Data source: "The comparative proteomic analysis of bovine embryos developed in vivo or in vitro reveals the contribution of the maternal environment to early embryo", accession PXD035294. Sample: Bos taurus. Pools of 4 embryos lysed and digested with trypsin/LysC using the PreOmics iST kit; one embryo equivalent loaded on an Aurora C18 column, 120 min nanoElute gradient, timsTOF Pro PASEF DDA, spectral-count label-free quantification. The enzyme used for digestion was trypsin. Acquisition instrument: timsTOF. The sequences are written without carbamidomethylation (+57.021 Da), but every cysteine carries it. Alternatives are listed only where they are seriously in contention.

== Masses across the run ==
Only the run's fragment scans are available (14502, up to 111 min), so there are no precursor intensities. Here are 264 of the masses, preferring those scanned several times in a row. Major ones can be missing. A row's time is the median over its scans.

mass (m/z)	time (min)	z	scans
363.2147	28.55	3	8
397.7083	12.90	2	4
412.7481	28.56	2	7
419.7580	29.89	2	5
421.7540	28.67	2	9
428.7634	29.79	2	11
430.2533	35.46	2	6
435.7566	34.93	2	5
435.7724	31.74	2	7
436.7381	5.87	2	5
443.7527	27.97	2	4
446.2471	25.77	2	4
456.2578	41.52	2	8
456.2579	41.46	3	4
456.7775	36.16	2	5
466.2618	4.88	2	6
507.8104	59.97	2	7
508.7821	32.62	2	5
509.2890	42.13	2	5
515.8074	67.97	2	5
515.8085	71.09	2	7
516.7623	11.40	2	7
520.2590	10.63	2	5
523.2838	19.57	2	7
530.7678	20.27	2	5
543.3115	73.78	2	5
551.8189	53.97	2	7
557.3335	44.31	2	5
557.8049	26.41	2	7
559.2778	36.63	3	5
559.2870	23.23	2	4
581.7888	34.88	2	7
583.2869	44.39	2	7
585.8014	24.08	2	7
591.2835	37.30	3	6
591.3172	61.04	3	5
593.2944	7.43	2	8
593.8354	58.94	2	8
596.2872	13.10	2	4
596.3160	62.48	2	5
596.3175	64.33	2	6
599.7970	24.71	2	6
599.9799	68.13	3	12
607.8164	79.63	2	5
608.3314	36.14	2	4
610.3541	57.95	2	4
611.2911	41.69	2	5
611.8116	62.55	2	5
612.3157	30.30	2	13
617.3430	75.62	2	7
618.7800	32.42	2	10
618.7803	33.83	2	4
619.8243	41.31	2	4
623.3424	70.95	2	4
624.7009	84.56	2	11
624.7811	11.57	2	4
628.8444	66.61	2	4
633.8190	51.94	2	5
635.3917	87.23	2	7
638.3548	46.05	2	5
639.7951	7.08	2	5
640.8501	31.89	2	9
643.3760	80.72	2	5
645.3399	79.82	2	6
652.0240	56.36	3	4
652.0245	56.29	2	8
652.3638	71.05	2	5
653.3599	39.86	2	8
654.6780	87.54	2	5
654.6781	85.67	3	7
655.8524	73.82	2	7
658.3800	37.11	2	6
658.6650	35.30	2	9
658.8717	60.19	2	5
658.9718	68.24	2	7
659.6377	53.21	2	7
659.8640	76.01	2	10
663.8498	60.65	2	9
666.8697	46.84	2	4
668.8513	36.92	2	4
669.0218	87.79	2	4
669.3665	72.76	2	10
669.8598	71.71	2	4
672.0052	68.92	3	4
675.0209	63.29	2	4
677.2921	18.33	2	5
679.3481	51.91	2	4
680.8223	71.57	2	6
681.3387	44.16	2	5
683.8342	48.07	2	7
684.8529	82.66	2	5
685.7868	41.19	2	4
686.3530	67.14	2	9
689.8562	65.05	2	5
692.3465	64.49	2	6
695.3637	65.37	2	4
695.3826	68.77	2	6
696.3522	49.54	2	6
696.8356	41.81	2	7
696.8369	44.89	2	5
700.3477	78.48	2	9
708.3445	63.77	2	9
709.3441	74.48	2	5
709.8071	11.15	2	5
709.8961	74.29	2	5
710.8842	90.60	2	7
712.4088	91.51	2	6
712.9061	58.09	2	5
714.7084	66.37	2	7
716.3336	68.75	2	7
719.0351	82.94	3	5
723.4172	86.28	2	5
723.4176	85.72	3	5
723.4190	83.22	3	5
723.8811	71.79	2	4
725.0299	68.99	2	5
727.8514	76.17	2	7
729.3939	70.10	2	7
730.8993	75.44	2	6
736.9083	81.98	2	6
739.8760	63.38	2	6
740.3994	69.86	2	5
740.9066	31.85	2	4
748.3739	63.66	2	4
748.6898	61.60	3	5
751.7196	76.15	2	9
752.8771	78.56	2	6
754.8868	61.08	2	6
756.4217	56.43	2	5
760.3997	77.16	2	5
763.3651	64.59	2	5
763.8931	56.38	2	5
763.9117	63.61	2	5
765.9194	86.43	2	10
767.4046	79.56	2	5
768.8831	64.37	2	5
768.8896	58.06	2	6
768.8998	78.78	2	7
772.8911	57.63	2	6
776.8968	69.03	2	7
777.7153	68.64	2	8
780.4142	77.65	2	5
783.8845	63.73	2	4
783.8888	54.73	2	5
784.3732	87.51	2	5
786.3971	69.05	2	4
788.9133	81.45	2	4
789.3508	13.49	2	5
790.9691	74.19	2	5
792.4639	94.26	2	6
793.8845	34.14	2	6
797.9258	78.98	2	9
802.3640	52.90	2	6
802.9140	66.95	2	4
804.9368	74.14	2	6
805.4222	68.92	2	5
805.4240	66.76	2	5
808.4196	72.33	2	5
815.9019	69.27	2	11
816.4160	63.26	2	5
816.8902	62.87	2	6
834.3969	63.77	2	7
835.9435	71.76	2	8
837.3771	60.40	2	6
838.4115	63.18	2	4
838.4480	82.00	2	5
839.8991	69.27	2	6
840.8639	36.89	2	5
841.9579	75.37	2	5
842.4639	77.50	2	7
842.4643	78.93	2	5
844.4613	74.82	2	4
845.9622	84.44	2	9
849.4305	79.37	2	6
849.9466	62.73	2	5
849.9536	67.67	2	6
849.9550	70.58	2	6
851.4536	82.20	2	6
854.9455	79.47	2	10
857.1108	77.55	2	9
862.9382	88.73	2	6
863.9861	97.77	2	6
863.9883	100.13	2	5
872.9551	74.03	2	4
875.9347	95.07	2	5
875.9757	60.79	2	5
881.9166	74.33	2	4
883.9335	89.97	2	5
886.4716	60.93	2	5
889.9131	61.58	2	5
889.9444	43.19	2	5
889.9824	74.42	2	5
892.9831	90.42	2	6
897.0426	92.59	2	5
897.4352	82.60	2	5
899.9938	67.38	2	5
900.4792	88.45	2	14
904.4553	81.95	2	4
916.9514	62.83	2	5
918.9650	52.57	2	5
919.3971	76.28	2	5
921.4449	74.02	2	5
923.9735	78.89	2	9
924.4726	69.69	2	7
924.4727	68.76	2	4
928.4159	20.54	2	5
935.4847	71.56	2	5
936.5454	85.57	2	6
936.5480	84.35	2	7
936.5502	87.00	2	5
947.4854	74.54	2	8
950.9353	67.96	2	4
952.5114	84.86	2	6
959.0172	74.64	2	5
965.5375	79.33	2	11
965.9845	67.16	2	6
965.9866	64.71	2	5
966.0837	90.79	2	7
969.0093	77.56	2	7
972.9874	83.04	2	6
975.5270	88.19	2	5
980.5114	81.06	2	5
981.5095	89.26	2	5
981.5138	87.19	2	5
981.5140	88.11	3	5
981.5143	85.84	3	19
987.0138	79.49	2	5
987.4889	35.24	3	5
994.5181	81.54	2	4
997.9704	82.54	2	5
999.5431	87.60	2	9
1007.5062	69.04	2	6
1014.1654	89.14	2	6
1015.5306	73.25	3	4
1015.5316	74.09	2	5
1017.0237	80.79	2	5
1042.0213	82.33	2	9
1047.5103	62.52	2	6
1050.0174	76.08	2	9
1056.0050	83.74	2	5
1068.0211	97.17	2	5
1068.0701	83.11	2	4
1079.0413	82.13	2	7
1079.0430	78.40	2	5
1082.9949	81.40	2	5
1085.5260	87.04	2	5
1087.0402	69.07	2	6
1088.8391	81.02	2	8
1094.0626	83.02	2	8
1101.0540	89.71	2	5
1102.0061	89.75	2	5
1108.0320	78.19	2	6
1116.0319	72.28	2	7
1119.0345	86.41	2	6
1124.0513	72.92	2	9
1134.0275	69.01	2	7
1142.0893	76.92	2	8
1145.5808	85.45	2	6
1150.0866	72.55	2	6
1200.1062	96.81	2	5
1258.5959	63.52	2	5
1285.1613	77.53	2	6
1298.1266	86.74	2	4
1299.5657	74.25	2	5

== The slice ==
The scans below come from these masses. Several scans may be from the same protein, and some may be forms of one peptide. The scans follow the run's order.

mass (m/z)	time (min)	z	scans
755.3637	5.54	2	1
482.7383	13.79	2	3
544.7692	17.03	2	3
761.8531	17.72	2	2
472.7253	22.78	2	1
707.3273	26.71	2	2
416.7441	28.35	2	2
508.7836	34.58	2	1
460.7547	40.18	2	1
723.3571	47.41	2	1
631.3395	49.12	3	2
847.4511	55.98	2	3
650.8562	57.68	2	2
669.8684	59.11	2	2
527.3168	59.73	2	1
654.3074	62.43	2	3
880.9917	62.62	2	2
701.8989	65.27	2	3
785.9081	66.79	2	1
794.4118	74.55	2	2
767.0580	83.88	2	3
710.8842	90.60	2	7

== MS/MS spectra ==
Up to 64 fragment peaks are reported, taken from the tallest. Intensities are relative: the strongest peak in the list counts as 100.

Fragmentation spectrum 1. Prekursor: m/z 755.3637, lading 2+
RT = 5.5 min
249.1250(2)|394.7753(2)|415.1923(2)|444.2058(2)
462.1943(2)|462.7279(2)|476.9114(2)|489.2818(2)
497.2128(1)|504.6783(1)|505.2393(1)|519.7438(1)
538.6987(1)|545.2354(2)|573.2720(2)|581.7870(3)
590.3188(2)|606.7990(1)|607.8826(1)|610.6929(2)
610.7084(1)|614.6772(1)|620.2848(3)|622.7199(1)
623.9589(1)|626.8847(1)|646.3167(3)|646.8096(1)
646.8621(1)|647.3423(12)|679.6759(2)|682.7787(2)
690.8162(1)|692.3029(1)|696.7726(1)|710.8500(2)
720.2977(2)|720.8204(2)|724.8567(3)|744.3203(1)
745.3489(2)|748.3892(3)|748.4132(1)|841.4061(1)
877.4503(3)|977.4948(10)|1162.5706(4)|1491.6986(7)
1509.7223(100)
Identified fragments:
m/z 489.2818: y4
m/z 590.3188: y5
m/z 647.3423: y6
m/z 748.3892: y7
m/z 977.4948: y9
m/z 1162.5706: y11
m/z 581.7870: y11++
m/z 646.3167: y12++
m/z 573.2720: y11-NH3++
m/z 710.8500: y13-H2O++
m/z 744.3203: b7-H2O
m/z 1509.7223: precursor
m/z 415.1923: internal GQTQ
m/z 462.1943: internal FEGQ
Peptide call: AFEGQTQTGTRGEK 99%

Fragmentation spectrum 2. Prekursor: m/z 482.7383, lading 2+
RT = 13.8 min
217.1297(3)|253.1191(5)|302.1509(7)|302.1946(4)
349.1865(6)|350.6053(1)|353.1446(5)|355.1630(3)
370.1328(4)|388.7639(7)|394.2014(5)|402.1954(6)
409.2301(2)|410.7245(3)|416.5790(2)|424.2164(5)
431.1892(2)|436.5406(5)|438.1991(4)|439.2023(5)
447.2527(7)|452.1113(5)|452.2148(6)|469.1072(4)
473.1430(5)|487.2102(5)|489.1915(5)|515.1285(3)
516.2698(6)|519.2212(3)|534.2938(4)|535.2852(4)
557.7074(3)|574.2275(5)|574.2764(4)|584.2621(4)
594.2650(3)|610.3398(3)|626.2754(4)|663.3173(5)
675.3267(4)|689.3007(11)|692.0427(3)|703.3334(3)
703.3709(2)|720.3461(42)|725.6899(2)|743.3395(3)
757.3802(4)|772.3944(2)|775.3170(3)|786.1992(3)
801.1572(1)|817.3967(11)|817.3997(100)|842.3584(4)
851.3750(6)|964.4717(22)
Identified fragments:
m/z 447.2527: y4
m/z 720.3461: y7
m/z 817.3997: y8
m/z 302.1509: b3
m/z 431.1892: b4
m/z 516.2698: y5-H2O
m/z 217.1297: a2
m/z 964.4717: precursor
m/z 584.2621: internal PGESVN
Peptide call: FPGESVNSK 99%

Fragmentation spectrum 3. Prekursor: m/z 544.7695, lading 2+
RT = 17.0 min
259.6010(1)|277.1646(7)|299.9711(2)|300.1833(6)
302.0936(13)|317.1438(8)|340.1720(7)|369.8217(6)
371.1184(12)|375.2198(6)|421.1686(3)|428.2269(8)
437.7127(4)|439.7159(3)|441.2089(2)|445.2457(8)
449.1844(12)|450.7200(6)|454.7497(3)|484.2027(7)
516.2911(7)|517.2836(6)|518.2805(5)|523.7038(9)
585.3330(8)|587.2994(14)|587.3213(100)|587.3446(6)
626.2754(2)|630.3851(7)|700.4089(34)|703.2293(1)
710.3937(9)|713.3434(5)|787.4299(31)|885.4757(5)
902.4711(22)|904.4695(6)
Identified fragments:
m/z 445.2457: y4
m/z 516.2911: y5
m/z 587.3213: y6
m/z 700.4089: y7
m/z 787.4299: y8
m/z 902.4711: y9
m/z 302.0936: b3
m/z 428.2269: y4-NH3
m/z 371.1184: b4-H2O
m/z 484.2027: b5-H2O
m/z 626.2754: b7-H2O
Peptide call: DADSIAAAQAR 99%

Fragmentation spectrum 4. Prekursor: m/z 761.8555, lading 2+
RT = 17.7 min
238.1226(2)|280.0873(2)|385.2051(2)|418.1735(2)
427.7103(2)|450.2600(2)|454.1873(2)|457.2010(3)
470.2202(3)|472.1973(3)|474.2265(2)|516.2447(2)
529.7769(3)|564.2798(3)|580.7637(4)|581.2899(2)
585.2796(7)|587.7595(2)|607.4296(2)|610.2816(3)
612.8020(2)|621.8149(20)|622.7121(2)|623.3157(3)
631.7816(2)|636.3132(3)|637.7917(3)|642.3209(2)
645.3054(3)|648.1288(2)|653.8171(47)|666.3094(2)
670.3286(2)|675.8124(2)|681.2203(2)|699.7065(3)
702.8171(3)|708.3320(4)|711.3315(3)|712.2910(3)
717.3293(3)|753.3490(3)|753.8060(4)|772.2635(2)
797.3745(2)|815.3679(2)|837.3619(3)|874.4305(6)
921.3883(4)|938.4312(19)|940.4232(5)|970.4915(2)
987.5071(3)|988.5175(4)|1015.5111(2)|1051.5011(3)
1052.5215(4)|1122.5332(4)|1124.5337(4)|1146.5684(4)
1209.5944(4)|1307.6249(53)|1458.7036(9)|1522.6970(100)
Identified fragments:
m/z 708.3320: y5
m/z 837.3619: y6
m/z 938.4312: y7
m/z 1051.5011: y8
m/z 1122.5332: y9
m/z 1209.5944: y10
m/z 653.8171: y11++
m/z 711.3315: y12++
m/z 472.1973: b5
m/z 585.2796: b6
m/z 815.3679: b8
m/z 921.3883: y7-NH3
m/z 987.5071: y8-CH4SO
m/z 621.8149: y11-CH4SO++
m/z 645.3054: y11-NH3++
m/z 702.8171: y12-NH3++
m/z 454.1873: b5-H2O
m/z 797.3745: b8-H2O
m/z 753.3490: precursor-NH3++
m/z 1522.6970: precursor
Peptide call: TDPSALTEEEM(+15.99)RK 99%

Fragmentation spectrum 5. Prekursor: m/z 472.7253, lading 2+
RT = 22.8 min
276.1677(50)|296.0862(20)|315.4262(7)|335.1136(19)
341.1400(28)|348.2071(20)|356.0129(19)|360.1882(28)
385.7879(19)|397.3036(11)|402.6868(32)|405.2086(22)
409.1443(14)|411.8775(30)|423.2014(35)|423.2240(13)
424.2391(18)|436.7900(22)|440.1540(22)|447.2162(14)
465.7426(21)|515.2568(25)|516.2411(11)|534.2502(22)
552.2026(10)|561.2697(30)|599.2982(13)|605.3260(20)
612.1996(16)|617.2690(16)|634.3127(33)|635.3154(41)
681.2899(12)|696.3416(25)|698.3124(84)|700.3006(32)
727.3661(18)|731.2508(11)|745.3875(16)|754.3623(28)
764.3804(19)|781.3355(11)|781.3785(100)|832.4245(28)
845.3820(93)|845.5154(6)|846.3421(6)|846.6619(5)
Identified fragments:
m/z 698.3124: y6
m/z 845.3820: y7
m/z 423.2014: y7++
m/z 405.2086: b4
m/z 681.2899: y6-NH3
m/z 341.1400: y6-NH3++
Peptide call: VFSASYDR 30%

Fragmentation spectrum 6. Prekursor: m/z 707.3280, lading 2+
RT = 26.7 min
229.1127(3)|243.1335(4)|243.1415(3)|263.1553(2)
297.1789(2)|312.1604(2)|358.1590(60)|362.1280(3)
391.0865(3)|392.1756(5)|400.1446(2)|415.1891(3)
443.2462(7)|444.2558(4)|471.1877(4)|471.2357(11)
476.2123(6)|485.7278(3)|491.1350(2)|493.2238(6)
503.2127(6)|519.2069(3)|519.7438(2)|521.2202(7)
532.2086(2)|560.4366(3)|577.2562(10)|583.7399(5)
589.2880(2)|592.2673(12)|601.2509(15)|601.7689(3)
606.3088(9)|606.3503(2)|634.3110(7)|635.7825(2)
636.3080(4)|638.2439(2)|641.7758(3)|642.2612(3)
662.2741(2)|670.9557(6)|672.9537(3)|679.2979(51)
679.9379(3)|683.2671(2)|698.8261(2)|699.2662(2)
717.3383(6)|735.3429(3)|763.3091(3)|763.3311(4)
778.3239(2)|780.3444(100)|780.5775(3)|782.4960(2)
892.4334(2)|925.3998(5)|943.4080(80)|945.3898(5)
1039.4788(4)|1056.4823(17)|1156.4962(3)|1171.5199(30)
Identified fragments:
m/z 592.2673: y5
m/z 679.2979: y6
m/z 780.3444: y7
m/z 943.4080: y8
m/z 1056.4823: y9
m/z 1171.5199: y10
m/z 243.1335: b2
m/z 358.1590: b3
m/z 634.3110: b5
m/z 662.2741: y6-NH3
m/z 925.3998: y8-H2O
m/z 519.7438: y9-H2O++
m/z 577.2562: y10-H2O++
m/z 641.7758: y11-H2O++
m/z 717.3383: b6-H2O
m/z 606.3088: a5
m/z 493.2238: internal DLYT
m/z 521.2202: internal EDLY
Peptide call: IEDLYTSSQDSR 99%

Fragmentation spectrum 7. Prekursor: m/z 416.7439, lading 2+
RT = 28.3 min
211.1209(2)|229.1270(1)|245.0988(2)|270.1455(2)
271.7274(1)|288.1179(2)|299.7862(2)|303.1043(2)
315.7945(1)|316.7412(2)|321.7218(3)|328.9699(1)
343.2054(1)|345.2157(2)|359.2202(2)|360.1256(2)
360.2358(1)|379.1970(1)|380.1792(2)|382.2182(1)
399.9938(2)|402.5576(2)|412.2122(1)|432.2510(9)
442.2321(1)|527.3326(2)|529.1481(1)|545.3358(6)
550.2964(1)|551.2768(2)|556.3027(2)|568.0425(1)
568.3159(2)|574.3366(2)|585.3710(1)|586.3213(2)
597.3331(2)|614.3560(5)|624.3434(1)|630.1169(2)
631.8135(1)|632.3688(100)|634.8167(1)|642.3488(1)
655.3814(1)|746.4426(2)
Identified fragments:
m/z 432.2510: y4
m/z 545.3358: y5
m/z 632.3688: y6
m/z 229.1270: y2-NH3
m/z 527.3326: y5-H2O
m/z 614.3560: y6-H2O
m/z 270.1455: b3-H2O
Peptide call: SISISVAR 60%

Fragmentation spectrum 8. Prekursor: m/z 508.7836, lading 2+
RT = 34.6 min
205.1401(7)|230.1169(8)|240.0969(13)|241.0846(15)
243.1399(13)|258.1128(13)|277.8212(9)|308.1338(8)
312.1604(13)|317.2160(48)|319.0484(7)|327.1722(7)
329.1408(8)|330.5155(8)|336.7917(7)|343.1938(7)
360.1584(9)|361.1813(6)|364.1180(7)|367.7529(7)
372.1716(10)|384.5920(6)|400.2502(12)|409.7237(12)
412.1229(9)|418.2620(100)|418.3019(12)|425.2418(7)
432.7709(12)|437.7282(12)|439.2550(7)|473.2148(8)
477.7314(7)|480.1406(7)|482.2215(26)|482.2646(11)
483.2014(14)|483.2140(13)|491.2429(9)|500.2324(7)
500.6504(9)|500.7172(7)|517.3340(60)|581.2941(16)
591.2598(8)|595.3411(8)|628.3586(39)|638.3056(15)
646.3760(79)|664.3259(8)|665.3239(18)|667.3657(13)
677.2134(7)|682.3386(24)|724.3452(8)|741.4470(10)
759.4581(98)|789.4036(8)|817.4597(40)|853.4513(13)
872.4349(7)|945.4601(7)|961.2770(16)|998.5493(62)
Identified fragments:
m/z 317.2160: y3
m/z 418.2620: y4
m/z 517.3340: y5
m/z 646.3760: y6
m/z 759.4581: y7
m/z 258.1128: b2
m/z 500.2324: b4
m/z 400.2502: y4-H2O
m/z 628.3586: y6-H2O
m/z 741.4470: y7-H2O
m/z 240.0969: b2-H2O
m/z 241.0846: b2-NH3
m/z 482.2215: b4-H2O
m/z 483.2140: b4-NH3
m/z 581.2941: b5-H2O
m/z 682.3386: b6-H2O
m/z 230.1169: a2
m/z 343.1938: a3
Peptide call: QEIEVTLGK 99%

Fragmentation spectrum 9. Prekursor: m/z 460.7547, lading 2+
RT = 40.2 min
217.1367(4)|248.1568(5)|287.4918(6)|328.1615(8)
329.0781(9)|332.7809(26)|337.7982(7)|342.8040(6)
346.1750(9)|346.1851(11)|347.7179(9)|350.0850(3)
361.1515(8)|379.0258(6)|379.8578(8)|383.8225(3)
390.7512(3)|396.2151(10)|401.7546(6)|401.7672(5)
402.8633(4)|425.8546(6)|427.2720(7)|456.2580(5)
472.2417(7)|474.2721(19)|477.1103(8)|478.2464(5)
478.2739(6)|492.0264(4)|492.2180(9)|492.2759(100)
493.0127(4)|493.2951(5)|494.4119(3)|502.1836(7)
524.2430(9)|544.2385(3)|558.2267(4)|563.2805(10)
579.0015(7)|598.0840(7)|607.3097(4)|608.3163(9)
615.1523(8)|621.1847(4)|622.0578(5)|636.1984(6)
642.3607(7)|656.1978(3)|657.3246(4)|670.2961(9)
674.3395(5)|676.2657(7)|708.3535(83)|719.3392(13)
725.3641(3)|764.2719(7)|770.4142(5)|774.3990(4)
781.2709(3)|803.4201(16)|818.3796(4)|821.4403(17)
Identified fragments:
m/z 248.1568: y2
m/z 492.2759: y4
m/z 607.3097: y5
m/z 708.3535: y6
m/z 821.4403: y7
m/z 774.3990: b7
m/z 474.2721: y4-H2O
m/z 346.1750: y6-NH3++
m/z 803.4201: y7-H2O
Peptide call: VITDPFTK 99%

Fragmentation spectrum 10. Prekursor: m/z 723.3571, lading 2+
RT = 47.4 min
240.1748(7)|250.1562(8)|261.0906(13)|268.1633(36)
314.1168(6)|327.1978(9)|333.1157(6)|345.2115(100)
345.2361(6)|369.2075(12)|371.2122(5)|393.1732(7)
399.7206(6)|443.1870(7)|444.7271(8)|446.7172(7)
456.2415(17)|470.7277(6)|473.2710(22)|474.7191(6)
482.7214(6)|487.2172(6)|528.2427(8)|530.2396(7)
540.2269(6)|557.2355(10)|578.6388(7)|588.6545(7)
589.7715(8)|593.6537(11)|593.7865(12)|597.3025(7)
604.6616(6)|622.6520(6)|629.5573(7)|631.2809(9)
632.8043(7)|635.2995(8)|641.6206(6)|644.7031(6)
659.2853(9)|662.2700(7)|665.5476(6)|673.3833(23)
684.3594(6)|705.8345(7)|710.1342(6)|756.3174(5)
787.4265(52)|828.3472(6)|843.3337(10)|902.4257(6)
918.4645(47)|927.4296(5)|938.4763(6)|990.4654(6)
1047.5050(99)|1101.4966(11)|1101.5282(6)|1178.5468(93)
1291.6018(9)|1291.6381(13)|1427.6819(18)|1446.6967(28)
Identified fragments:
m/z 345.2115: y3
m/z 473.2710: y4
m/z 673.3833: y6
m/z 787.4265: y7
m/z 918.4645: y8
m/z 1047.5050: y9
m/z 1178.5468: y10
m/z 589.7715: y10++
m/z 1291.6381: y11
m/z 268.1633: b3
m/z 528.2427: b5
m/z 659.2853: b6
m/z 1101.4966: b10
m/z 327.1978: y3-H2O
m/z 456.2415: y4-NH3
m/z 250.1562: b3-H2O
m/z 843.3337: b8-NH3
m/z 261.0906: internal ME
Peptide call: GPIMEMNSIQPTK 99%

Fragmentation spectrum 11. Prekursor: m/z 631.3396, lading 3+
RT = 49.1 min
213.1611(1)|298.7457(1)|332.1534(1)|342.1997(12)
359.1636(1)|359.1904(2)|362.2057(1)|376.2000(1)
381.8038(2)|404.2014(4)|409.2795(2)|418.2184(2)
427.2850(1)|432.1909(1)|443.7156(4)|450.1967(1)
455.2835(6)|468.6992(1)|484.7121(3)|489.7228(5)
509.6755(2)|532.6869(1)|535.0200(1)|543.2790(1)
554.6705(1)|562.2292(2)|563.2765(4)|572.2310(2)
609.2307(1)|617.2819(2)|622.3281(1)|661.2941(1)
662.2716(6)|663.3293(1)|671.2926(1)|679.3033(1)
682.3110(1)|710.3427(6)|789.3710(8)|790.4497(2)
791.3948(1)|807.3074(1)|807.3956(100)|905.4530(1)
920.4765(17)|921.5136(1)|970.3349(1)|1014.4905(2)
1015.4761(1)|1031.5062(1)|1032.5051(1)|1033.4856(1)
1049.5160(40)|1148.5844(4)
Identified fragments: none made
Peptide call: unassigned

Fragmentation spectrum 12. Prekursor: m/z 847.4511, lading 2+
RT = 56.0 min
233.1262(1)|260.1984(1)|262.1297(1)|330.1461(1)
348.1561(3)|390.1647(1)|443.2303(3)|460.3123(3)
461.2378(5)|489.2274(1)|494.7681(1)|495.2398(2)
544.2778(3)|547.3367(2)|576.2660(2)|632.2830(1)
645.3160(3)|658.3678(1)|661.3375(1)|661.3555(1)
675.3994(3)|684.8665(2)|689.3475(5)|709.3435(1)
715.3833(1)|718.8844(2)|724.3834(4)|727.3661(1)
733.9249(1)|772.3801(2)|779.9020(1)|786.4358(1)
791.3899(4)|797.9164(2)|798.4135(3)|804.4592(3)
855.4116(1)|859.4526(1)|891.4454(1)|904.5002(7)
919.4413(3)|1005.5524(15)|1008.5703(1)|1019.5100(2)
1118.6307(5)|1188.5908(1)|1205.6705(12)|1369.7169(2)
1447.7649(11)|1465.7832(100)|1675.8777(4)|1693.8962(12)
Identified fragments:
m/z 260.1984: y2
m/z 460.3123: y4
m/z 547.3367: y5
m/z 675.3994: y6
m/z 904.5002: y8
m/z 1005.5524: y9
m/z 1118.6307: y10
m/z 1205.6705: y11
m/z 684.8665: y12++
m/z 1465.7832: y13
m/z 797.9164: y14++
m/z 489.2274: b4
m/z 576.2660: b5
m/z 689.3475: b6
m/z 891.4454: b8
m/z 1019.5100: b9
m/z 658.3678: y6-NH3
m/z 786.4358: y7-NH3
m/z 494.7681: y9-NH3++
m/z 1447.7649: y13-H2O
m/z 724.3834: y13-H2O++
m/z 772.3801: b7-H2O
m/z 461.2378: a4
m/z 661.3555: a6
m/z 1693.8962: precursor
m/z 330.1461: internal PYS-H2O
m/z 348.1561: internal PYS
m/z 390.1647: internal EPY
m/z 798.4135: y14++ isotope
Peptide call: VEPYSLTTQQSSLIK 99%

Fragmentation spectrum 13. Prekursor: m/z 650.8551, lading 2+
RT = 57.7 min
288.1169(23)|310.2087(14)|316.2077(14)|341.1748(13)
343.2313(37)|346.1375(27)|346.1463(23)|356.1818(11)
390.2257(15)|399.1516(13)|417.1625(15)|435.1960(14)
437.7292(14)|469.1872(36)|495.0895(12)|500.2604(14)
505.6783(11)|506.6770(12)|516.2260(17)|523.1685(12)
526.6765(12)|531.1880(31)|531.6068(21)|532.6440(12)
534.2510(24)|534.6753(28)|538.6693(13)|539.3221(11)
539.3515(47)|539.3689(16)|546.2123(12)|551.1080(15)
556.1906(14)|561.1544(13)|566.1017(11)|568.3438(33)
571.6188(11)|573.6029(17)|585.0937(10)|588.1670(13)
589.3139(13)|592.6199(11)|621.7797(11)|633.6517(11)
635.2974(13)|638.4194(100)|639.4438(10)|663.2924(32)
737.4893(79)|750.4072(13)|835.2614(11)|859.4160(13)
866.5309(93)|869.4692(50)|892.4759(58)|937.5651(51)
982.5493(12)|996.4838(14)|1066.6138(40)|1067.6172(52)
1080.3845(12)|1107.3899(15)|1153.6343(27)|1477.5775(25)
Identified fragments:
m/z 343.2313: y3
m/z 539.3515: y5
m/z 638.4194: y6
m/z 737.4893: y7
m/z 866.5309: y8
m/z 937.5651: y9
m/z 1066.6138: y10
m/z 1153.6343: y11
m/z 663.2924: b6
m/z 859.4160: b8
m/z 346.1375: b3-H2O
m/z 546.2123: b5-H2O
m/z 635.2974: a6
m/z 288.1169: internal SEA
m/z 1067.6172: y10 isotope
Peptide call: FSEAEVVPVPVK 99%

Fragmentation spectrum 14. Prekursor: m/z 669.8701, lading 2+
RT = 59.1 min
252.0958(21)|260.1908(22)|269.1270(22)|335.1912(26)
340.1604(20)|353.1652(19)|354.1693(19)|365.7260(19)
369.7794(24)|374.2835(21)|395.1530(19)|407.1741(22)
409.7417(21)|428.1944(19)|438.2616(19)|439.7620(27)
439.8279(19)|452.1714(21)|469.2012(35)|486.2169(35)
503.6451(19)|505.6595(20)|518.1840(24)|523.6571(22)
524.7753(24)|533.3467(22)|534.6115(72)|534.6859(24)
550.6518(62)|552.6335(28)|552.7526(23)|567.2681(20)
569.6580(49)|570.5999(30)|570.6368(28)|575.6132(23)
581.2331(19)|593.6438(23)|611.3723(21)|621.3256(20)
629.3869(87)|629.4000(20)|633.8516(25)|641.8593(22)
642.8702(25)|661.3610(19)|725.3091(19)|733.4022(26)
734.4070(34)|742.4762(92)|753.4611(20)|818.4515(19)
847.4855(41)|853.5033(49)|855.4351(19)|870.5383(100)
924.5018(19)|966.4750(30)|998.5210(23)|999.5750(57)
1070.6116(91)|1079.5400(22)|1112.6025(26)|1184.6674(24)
Identified fragments:
m/z 629.4000: y5
m/z 742.4762: y6
m/z 870.5383: y7
m/z 999.5750: y8
m/z 1070.6116: y9
m/z 1184.6674: y10
m/z 269.1270: b3
m/z 340.1604: b4
m/z 469.2012: b5
m/z 966.4750: b9
m/z 1079.5400: b10
m/z 853.5033: y7-NH3
m/z 252.0958: b3-NH3
m/z 452.1714: b5-NH3
m/z 661.3610: precursor-NH3++
Peptide call: GPNAEQLQQLLK 99%

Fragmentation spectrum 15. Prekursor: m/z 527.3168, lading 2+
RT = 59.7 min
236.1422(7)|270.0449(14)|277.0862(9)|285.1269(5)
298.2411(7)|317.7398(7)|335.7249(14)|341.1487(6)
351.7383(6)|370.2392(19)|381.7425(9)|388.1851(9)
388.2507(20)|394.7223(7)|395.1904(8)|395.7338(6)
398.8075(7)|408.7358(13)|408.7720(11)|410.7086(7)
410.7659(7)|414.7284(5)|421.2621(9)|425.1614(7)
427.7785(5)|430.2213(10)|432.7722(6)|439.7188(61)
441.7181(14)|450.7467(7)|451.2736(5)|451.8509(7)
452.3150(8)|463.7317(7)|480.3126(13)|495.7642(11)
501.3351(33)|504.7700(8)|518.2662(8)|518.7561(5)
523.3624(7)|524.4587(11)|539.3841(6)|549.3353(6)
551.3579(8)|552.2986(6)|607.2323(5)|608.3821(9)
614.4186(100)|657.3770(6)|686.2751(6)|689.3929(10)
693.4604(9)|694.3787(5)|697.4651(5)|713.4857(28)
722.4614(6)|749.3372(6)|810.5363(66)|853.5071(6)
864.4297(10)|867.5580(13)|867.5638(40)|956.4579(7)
Identified fragments:
m/z 388.2507: y3
m/z 501.3351: y4
m/z 614.4186: y5
m/z 713.4857: y6
m/z 810.5363: y7
m/z 867.5638: y8
m/z 370.2392: y3-H2O
Peptide call: DAGPVLLQIK 99%

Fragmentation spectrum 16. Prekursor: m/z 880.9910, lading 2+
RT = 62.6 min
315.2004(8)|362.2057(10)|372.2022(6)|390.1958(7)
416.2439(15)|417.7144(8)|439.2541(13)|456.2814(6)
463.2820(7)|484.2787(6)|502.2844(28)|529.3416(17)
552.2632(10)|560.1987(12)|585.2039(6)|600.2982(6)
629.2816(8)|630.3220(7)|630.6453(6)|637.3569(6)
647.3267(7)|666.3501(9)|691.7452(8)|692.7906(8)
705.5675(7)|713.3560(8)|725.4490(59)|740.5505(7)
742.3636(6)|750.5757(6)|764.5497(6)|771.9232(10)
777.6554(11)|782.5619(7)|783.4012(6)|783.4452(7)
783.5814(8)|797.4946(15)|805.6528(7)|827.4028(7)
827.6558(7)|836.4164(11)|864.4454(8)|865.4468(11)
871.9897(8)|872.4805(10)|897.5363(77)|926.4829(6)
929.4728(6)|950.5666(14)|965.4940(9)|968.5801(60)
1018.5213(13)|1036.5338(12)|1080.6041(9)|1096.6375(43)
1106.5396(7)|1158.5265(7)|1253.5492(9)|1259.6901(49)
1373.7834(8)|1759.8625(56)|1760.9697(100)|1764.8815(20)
Identified fragments:
m/z 315.2004: y3
m/z 416.2439: y4
m/z 529.3416: y5
m/z 725.4490: y7
m/z 897.5363: y9
m/z 968.5801: y10
m/z 1096.6375: y11
m/z 1259.6901: y12
m/z 502.2844: b5
m/z 864.4454: b8
m/z 965.4940: b9
m/z 1036.5338: b10
m/z 950.5666: y10-H2O
m/z 771.9232: y15-H2O++
m/z 484.2787: b5-H2O
m/z 1018.5213: b10-H2O
m/z 871.9897: precursor-H2O++
m/z 872.4805: precursor-NH3++
m/z 1760.9697: precursor
Peptide call: ISSTLYQATAPVLTPAK 99%

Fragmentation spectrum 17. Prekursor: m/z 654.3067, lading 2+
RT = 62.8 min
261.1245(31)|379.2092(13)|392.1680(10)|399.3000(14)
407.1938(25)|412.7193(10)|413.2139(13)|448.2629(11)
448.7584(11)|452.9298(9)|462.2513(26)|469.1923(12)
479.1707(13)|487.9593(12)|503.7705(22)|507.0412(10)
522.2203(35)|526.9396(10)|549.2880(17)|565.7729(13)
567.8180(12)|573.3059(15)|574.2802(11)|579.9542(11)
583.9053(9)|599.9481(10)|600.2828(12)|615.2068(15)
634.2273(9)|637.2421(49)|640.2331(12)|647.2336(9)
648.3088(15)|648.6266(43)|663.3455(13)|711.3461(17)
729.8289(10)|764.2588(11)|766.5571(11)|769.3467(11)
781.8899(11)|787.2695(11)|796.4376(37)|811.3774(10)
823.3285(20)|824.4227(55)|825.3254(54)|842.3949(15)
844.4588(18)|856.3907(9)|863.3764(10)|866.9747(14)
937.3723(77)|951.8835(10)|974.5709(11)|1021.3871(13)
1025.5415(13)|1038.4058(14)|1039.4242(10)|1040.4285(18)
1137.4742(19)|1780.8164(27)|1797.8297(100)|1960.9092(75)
Identified fragments: none made
Peptide call: unassigned

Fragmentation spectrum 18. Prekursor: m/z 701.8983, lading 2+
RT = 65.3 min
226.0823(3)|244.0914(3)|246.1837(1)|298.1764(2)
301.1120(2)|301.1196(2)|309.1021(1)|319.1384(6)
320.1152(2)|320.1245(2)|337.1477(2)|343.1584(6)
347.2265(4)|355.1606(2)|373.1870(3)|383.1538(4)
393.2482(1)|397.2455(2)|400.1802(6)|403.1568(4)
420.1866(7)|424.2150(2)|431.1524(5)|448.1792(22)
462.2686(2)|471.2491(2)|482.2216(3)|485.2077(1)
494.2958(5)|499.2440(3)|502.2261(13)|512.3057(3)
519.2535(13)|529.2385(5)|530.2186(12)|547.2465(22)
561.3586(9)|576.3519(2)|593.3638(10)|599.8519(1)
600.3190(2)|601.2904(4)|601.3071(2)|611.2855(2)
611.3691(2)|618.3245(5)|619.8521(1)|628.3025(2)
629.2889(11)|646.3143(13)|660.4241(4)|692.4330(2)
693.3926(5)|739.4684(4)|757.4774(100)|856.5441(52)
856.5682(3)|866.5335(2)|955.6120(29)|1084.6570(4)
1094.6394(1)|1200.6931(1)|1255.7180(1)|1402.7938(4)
Identified fragments:
m/z 347.2265: y3
m/z 561.3586: y5
m/z 660.4241: y6
m/z 757.4774: y7
m/z 856.5441: y8
m/z 955.6120: y9
m/z 1084.6570: y10
m/z 599.8519: y11++
m/z 1255.7180: y12
m/z 319.1384: b3
m/z 448.1792: b4
m/z 547.2465: b5
m/z 646.3143: b6
m/z 739.4684: y7-H2O
m/z 619.8521: y12-NH3++
m/z 431.1524: b4-NH3
m/z 529.2385: b5-H2O
m/z 530.2186: b5-NH3
m/z 628.3025: b6-H2O
m/z 629.2889: b6-NH3
m/z 420.1866: a4
m/z 519.2535: a5
m/z 618.3245: a6
m/z 1402.7938: precursor
m/z 226.0823: internal NE-H2O
m/z 244.0914: internal NE
m/z 298.1764: internal PVT
m/z 301.1120: internal GNE
m/z 343.1584: internal NEV
m/z 400.1802: internal GNEV
m/z 512.3057: internal PVTIT
m/z 611.3691: internal PVTITV
Peptide call: FGNEVVPVTITVK 99%

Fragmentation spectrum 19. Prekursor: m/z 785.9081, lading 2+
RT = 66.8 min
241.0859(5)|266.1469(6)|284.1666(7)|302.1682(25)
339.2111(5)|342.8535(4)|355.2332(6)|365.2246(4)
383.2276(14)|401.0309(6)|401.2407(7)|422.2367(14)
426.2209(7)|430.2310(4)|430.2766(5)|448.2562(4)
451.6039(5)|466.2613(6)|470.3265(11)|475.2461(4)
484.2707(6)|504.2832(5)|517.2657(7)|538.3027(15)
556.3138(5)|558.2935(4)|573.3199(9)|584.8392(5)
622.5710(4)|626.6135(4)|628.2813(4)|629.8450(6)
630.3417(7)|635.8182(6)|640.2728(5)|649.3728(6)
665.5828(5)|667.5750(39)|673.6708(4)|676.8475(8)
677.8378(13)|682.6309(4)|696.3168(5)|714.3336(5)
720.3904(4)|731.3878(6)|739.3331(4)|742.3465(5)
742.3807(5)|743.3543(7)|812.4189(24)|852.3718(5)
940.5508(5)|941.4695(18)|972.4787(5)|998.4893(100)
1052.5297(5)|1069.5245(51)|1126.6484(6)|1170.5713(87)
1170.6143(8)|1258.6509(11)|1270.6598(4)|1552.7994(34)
Identified fragments:
m/z 422.2367: y3
m/z 649.3728: y5
m/z 812.4189: y6
m/z 941.4695: y7
m/z 998.4893: y8
m/z 1069.5245: y9
m/z 1170.5713: y10
m/z 742.3807: y13++
m/z 302.1682: b3
m/z 401.2407: b4
m/z 573.3199: b6
m/z 630.3417: b7
m/z 676.8475: y12-H2O++
m/z 383.2276: b4-H2O
m/z 484.2707: b5-H2O
Peptide call: SLTVTAGEYNLFQK 99%

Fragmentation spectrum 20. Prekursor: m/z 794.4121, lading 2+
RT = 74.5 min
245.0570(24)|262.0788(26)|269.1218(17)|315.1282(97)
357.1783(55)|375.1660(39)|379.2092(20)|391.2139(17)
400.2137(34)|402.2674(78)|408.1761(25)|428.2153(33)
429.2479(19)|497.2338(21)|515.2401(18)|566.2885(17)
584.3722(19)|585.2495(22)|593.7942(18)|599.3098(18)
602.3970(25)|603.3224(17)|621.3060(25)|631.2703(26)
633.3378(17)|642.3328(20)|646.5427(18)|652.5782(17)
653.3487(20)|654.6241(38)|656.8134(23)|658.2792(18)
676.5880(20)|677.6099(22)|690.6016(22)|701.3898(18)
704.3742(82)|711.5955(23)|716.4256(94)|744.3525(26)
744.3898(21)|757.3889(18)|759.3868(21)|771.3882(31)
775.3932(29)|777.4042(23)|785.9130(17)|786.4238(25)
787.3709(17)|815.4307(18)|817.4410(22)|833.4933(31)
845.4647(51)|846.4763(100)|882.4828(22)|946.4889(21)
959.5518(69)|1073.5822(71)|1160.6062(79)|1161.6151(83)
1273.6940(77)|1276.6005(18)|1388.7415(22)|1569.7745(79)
Identified fragments:
m/z 402.2674: y4
m/z 602.3970: y6
m/z 716.4256: y7
m/z 845.4647: y8
m/z 1073.5822: y10
m/z 1160.6062: y11
m/z 1273.6940: y12
m/z 1388.7415: y13
m/z 315.1282: b3
m/z 428.2153: b4
m/z 515.2401: b5
m/z 584.3722: y6-H2O
m/z 497.2338: b5-H2O
m/z 400.2137: a4
m/z 785.9130: precursor-NH3++
m/z 1161.6151: y11 isotope
Peptide call: AQDLSDLENTVAALK 99%

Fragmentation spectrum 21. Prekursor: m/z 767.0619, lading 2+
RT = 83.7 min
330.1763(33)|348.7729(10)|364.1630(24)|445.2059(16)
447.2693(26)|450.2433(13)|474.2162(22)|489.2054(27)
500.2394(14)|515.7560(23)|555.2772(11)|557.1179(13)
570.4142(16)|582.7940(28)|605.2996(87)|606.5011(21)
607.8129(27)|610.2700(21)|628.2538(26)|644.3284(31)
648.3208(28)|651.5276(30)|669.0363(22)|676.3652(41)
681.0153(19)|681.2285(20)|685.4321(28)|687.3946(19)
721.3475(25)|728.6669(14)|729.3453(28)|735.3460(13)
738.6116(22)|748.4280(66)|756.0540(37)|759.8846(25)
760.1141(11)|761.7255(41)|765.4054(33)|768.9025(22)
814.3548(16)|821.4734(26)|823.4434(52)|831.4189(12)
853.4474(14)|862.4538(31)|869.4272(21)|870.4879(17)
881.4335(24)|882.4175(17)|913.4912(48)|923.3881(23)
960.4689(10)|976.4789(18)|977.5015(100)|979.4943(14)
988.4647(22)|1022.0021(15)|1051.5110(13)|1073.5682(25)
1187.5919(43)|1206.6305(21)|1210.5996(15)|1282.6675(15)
Identified fragments: none made
Peptide call: no confident match

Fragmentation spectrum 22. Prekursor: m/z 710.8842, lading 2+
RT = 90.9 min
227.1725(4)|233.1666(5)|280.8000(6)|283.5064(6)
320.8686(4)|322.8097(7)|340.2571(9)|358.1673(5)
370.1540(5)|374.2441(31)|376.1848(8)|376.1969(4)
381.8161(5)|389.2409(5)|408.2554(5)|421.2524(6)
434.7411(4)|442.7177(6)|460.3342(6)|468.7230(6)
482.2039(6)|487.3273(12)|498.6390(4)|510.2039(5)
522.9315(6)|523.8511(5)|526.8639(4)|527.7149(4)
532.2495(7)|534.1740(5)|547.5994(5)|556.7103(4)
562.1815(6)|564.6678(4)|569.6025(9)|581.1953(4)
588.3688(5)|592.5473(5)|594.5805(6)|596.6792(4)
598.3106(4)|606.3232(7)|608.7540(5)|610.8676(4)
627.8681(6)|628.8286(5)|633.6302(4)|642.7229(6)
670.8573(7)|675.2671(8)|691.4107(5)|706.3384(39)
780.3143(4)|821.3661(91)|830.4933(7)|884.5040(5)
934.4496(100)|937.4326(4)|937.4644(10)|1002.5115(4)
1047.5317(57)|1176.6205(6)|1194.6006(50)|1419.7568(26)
Identified fragments:
m/z 389.2409: y3
m/z 706.3384: y6
m/z 821.3661: y7
m/z 934.4496: y8
m/z 1047.5317: y9
m/z 1194.6006: y10
m/z 227.1725: b2
m/z 374.2441: b3
m/z 487.3273: b4
Peptide call: ILFILDGMEELK 99%

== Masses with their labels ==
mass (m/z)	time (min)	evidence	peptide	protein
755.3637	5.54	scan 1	AFEGQTQTGTRGEK	SLC2A3
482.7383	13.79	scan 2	FPGESVNSK	AGPAT5
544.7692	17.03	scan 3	DADSIAAAQAR	HSD17B1
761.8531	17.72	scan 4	TDPSALTEEEM(+15.99)RK	MTHFD1L
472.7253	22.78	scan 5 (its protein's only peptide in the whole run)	VFSASYDR (only a guess)	TRAF7, if the peptide is right (rests on one peptide)
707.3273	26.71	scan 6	IEDLYTSSQDSR	ABCB1
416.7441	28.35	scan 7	SISISVAR (uncertain)	KRT1 of Homo sapiens (or a close relative), a contaminant, if the peptide is right
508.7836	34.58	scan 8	QEIEVTLGK	MAP4
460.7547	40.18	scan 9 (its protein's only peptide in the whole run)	VITDPFTK	SLC34A2 (rests on one peptide)
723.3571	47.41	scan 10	GPIMEMNSIQPTK	SLC2A3
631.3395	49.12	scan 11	not assigned	-
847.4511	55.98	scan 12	VEPYSLTTQQSSLIK	UHRF1
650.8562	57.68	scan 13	FSEAEVVPVPVK	MAP4
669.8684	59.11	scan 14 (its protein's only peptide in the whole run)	GPNAEQLQQLLK	PPP6R1 (rests on one peptide)
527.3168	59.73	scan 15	DAGPVLLQIK	OVCH1
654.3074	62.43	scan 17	not assigned	-
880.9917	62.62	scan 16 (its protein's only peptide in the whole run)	ISSTLYQATAPVLTPAK	KRTCAP2 (rests on one peptide)
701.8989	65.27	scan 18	FGNEVVPVTITVK	ACAT1
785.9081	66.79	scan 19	SLTVTAGEYNLFQK	OVCH1
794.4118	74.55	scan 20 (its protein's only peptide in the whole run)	AQDLSDLENTVAALK	LZTFL1 (rests on one peptide)
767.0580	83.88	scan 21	not assigned	-
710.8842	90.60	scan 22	ILFILDGMEELK	NLRP9

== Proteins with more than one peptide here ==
- Scans 1 and 10: 2 peptides of Solute carrier family 2, facilitated glucose transporter member 3 (SLC2A3, P58352). These scans cover residues 464-490 of its 494 residues.
- Scans 8 and 13: 2 peptides of Microtubule-associated protein 4 (MAP4, P36225). These scans cover residues 471-479 and 528-539 of its 1072 residues.
- Scans 15 and 19: 2 peptides of Granzyme M (OVCH1, F1N5F0). These scans cover residues 111-124 and 588-597 of its 1315 residues.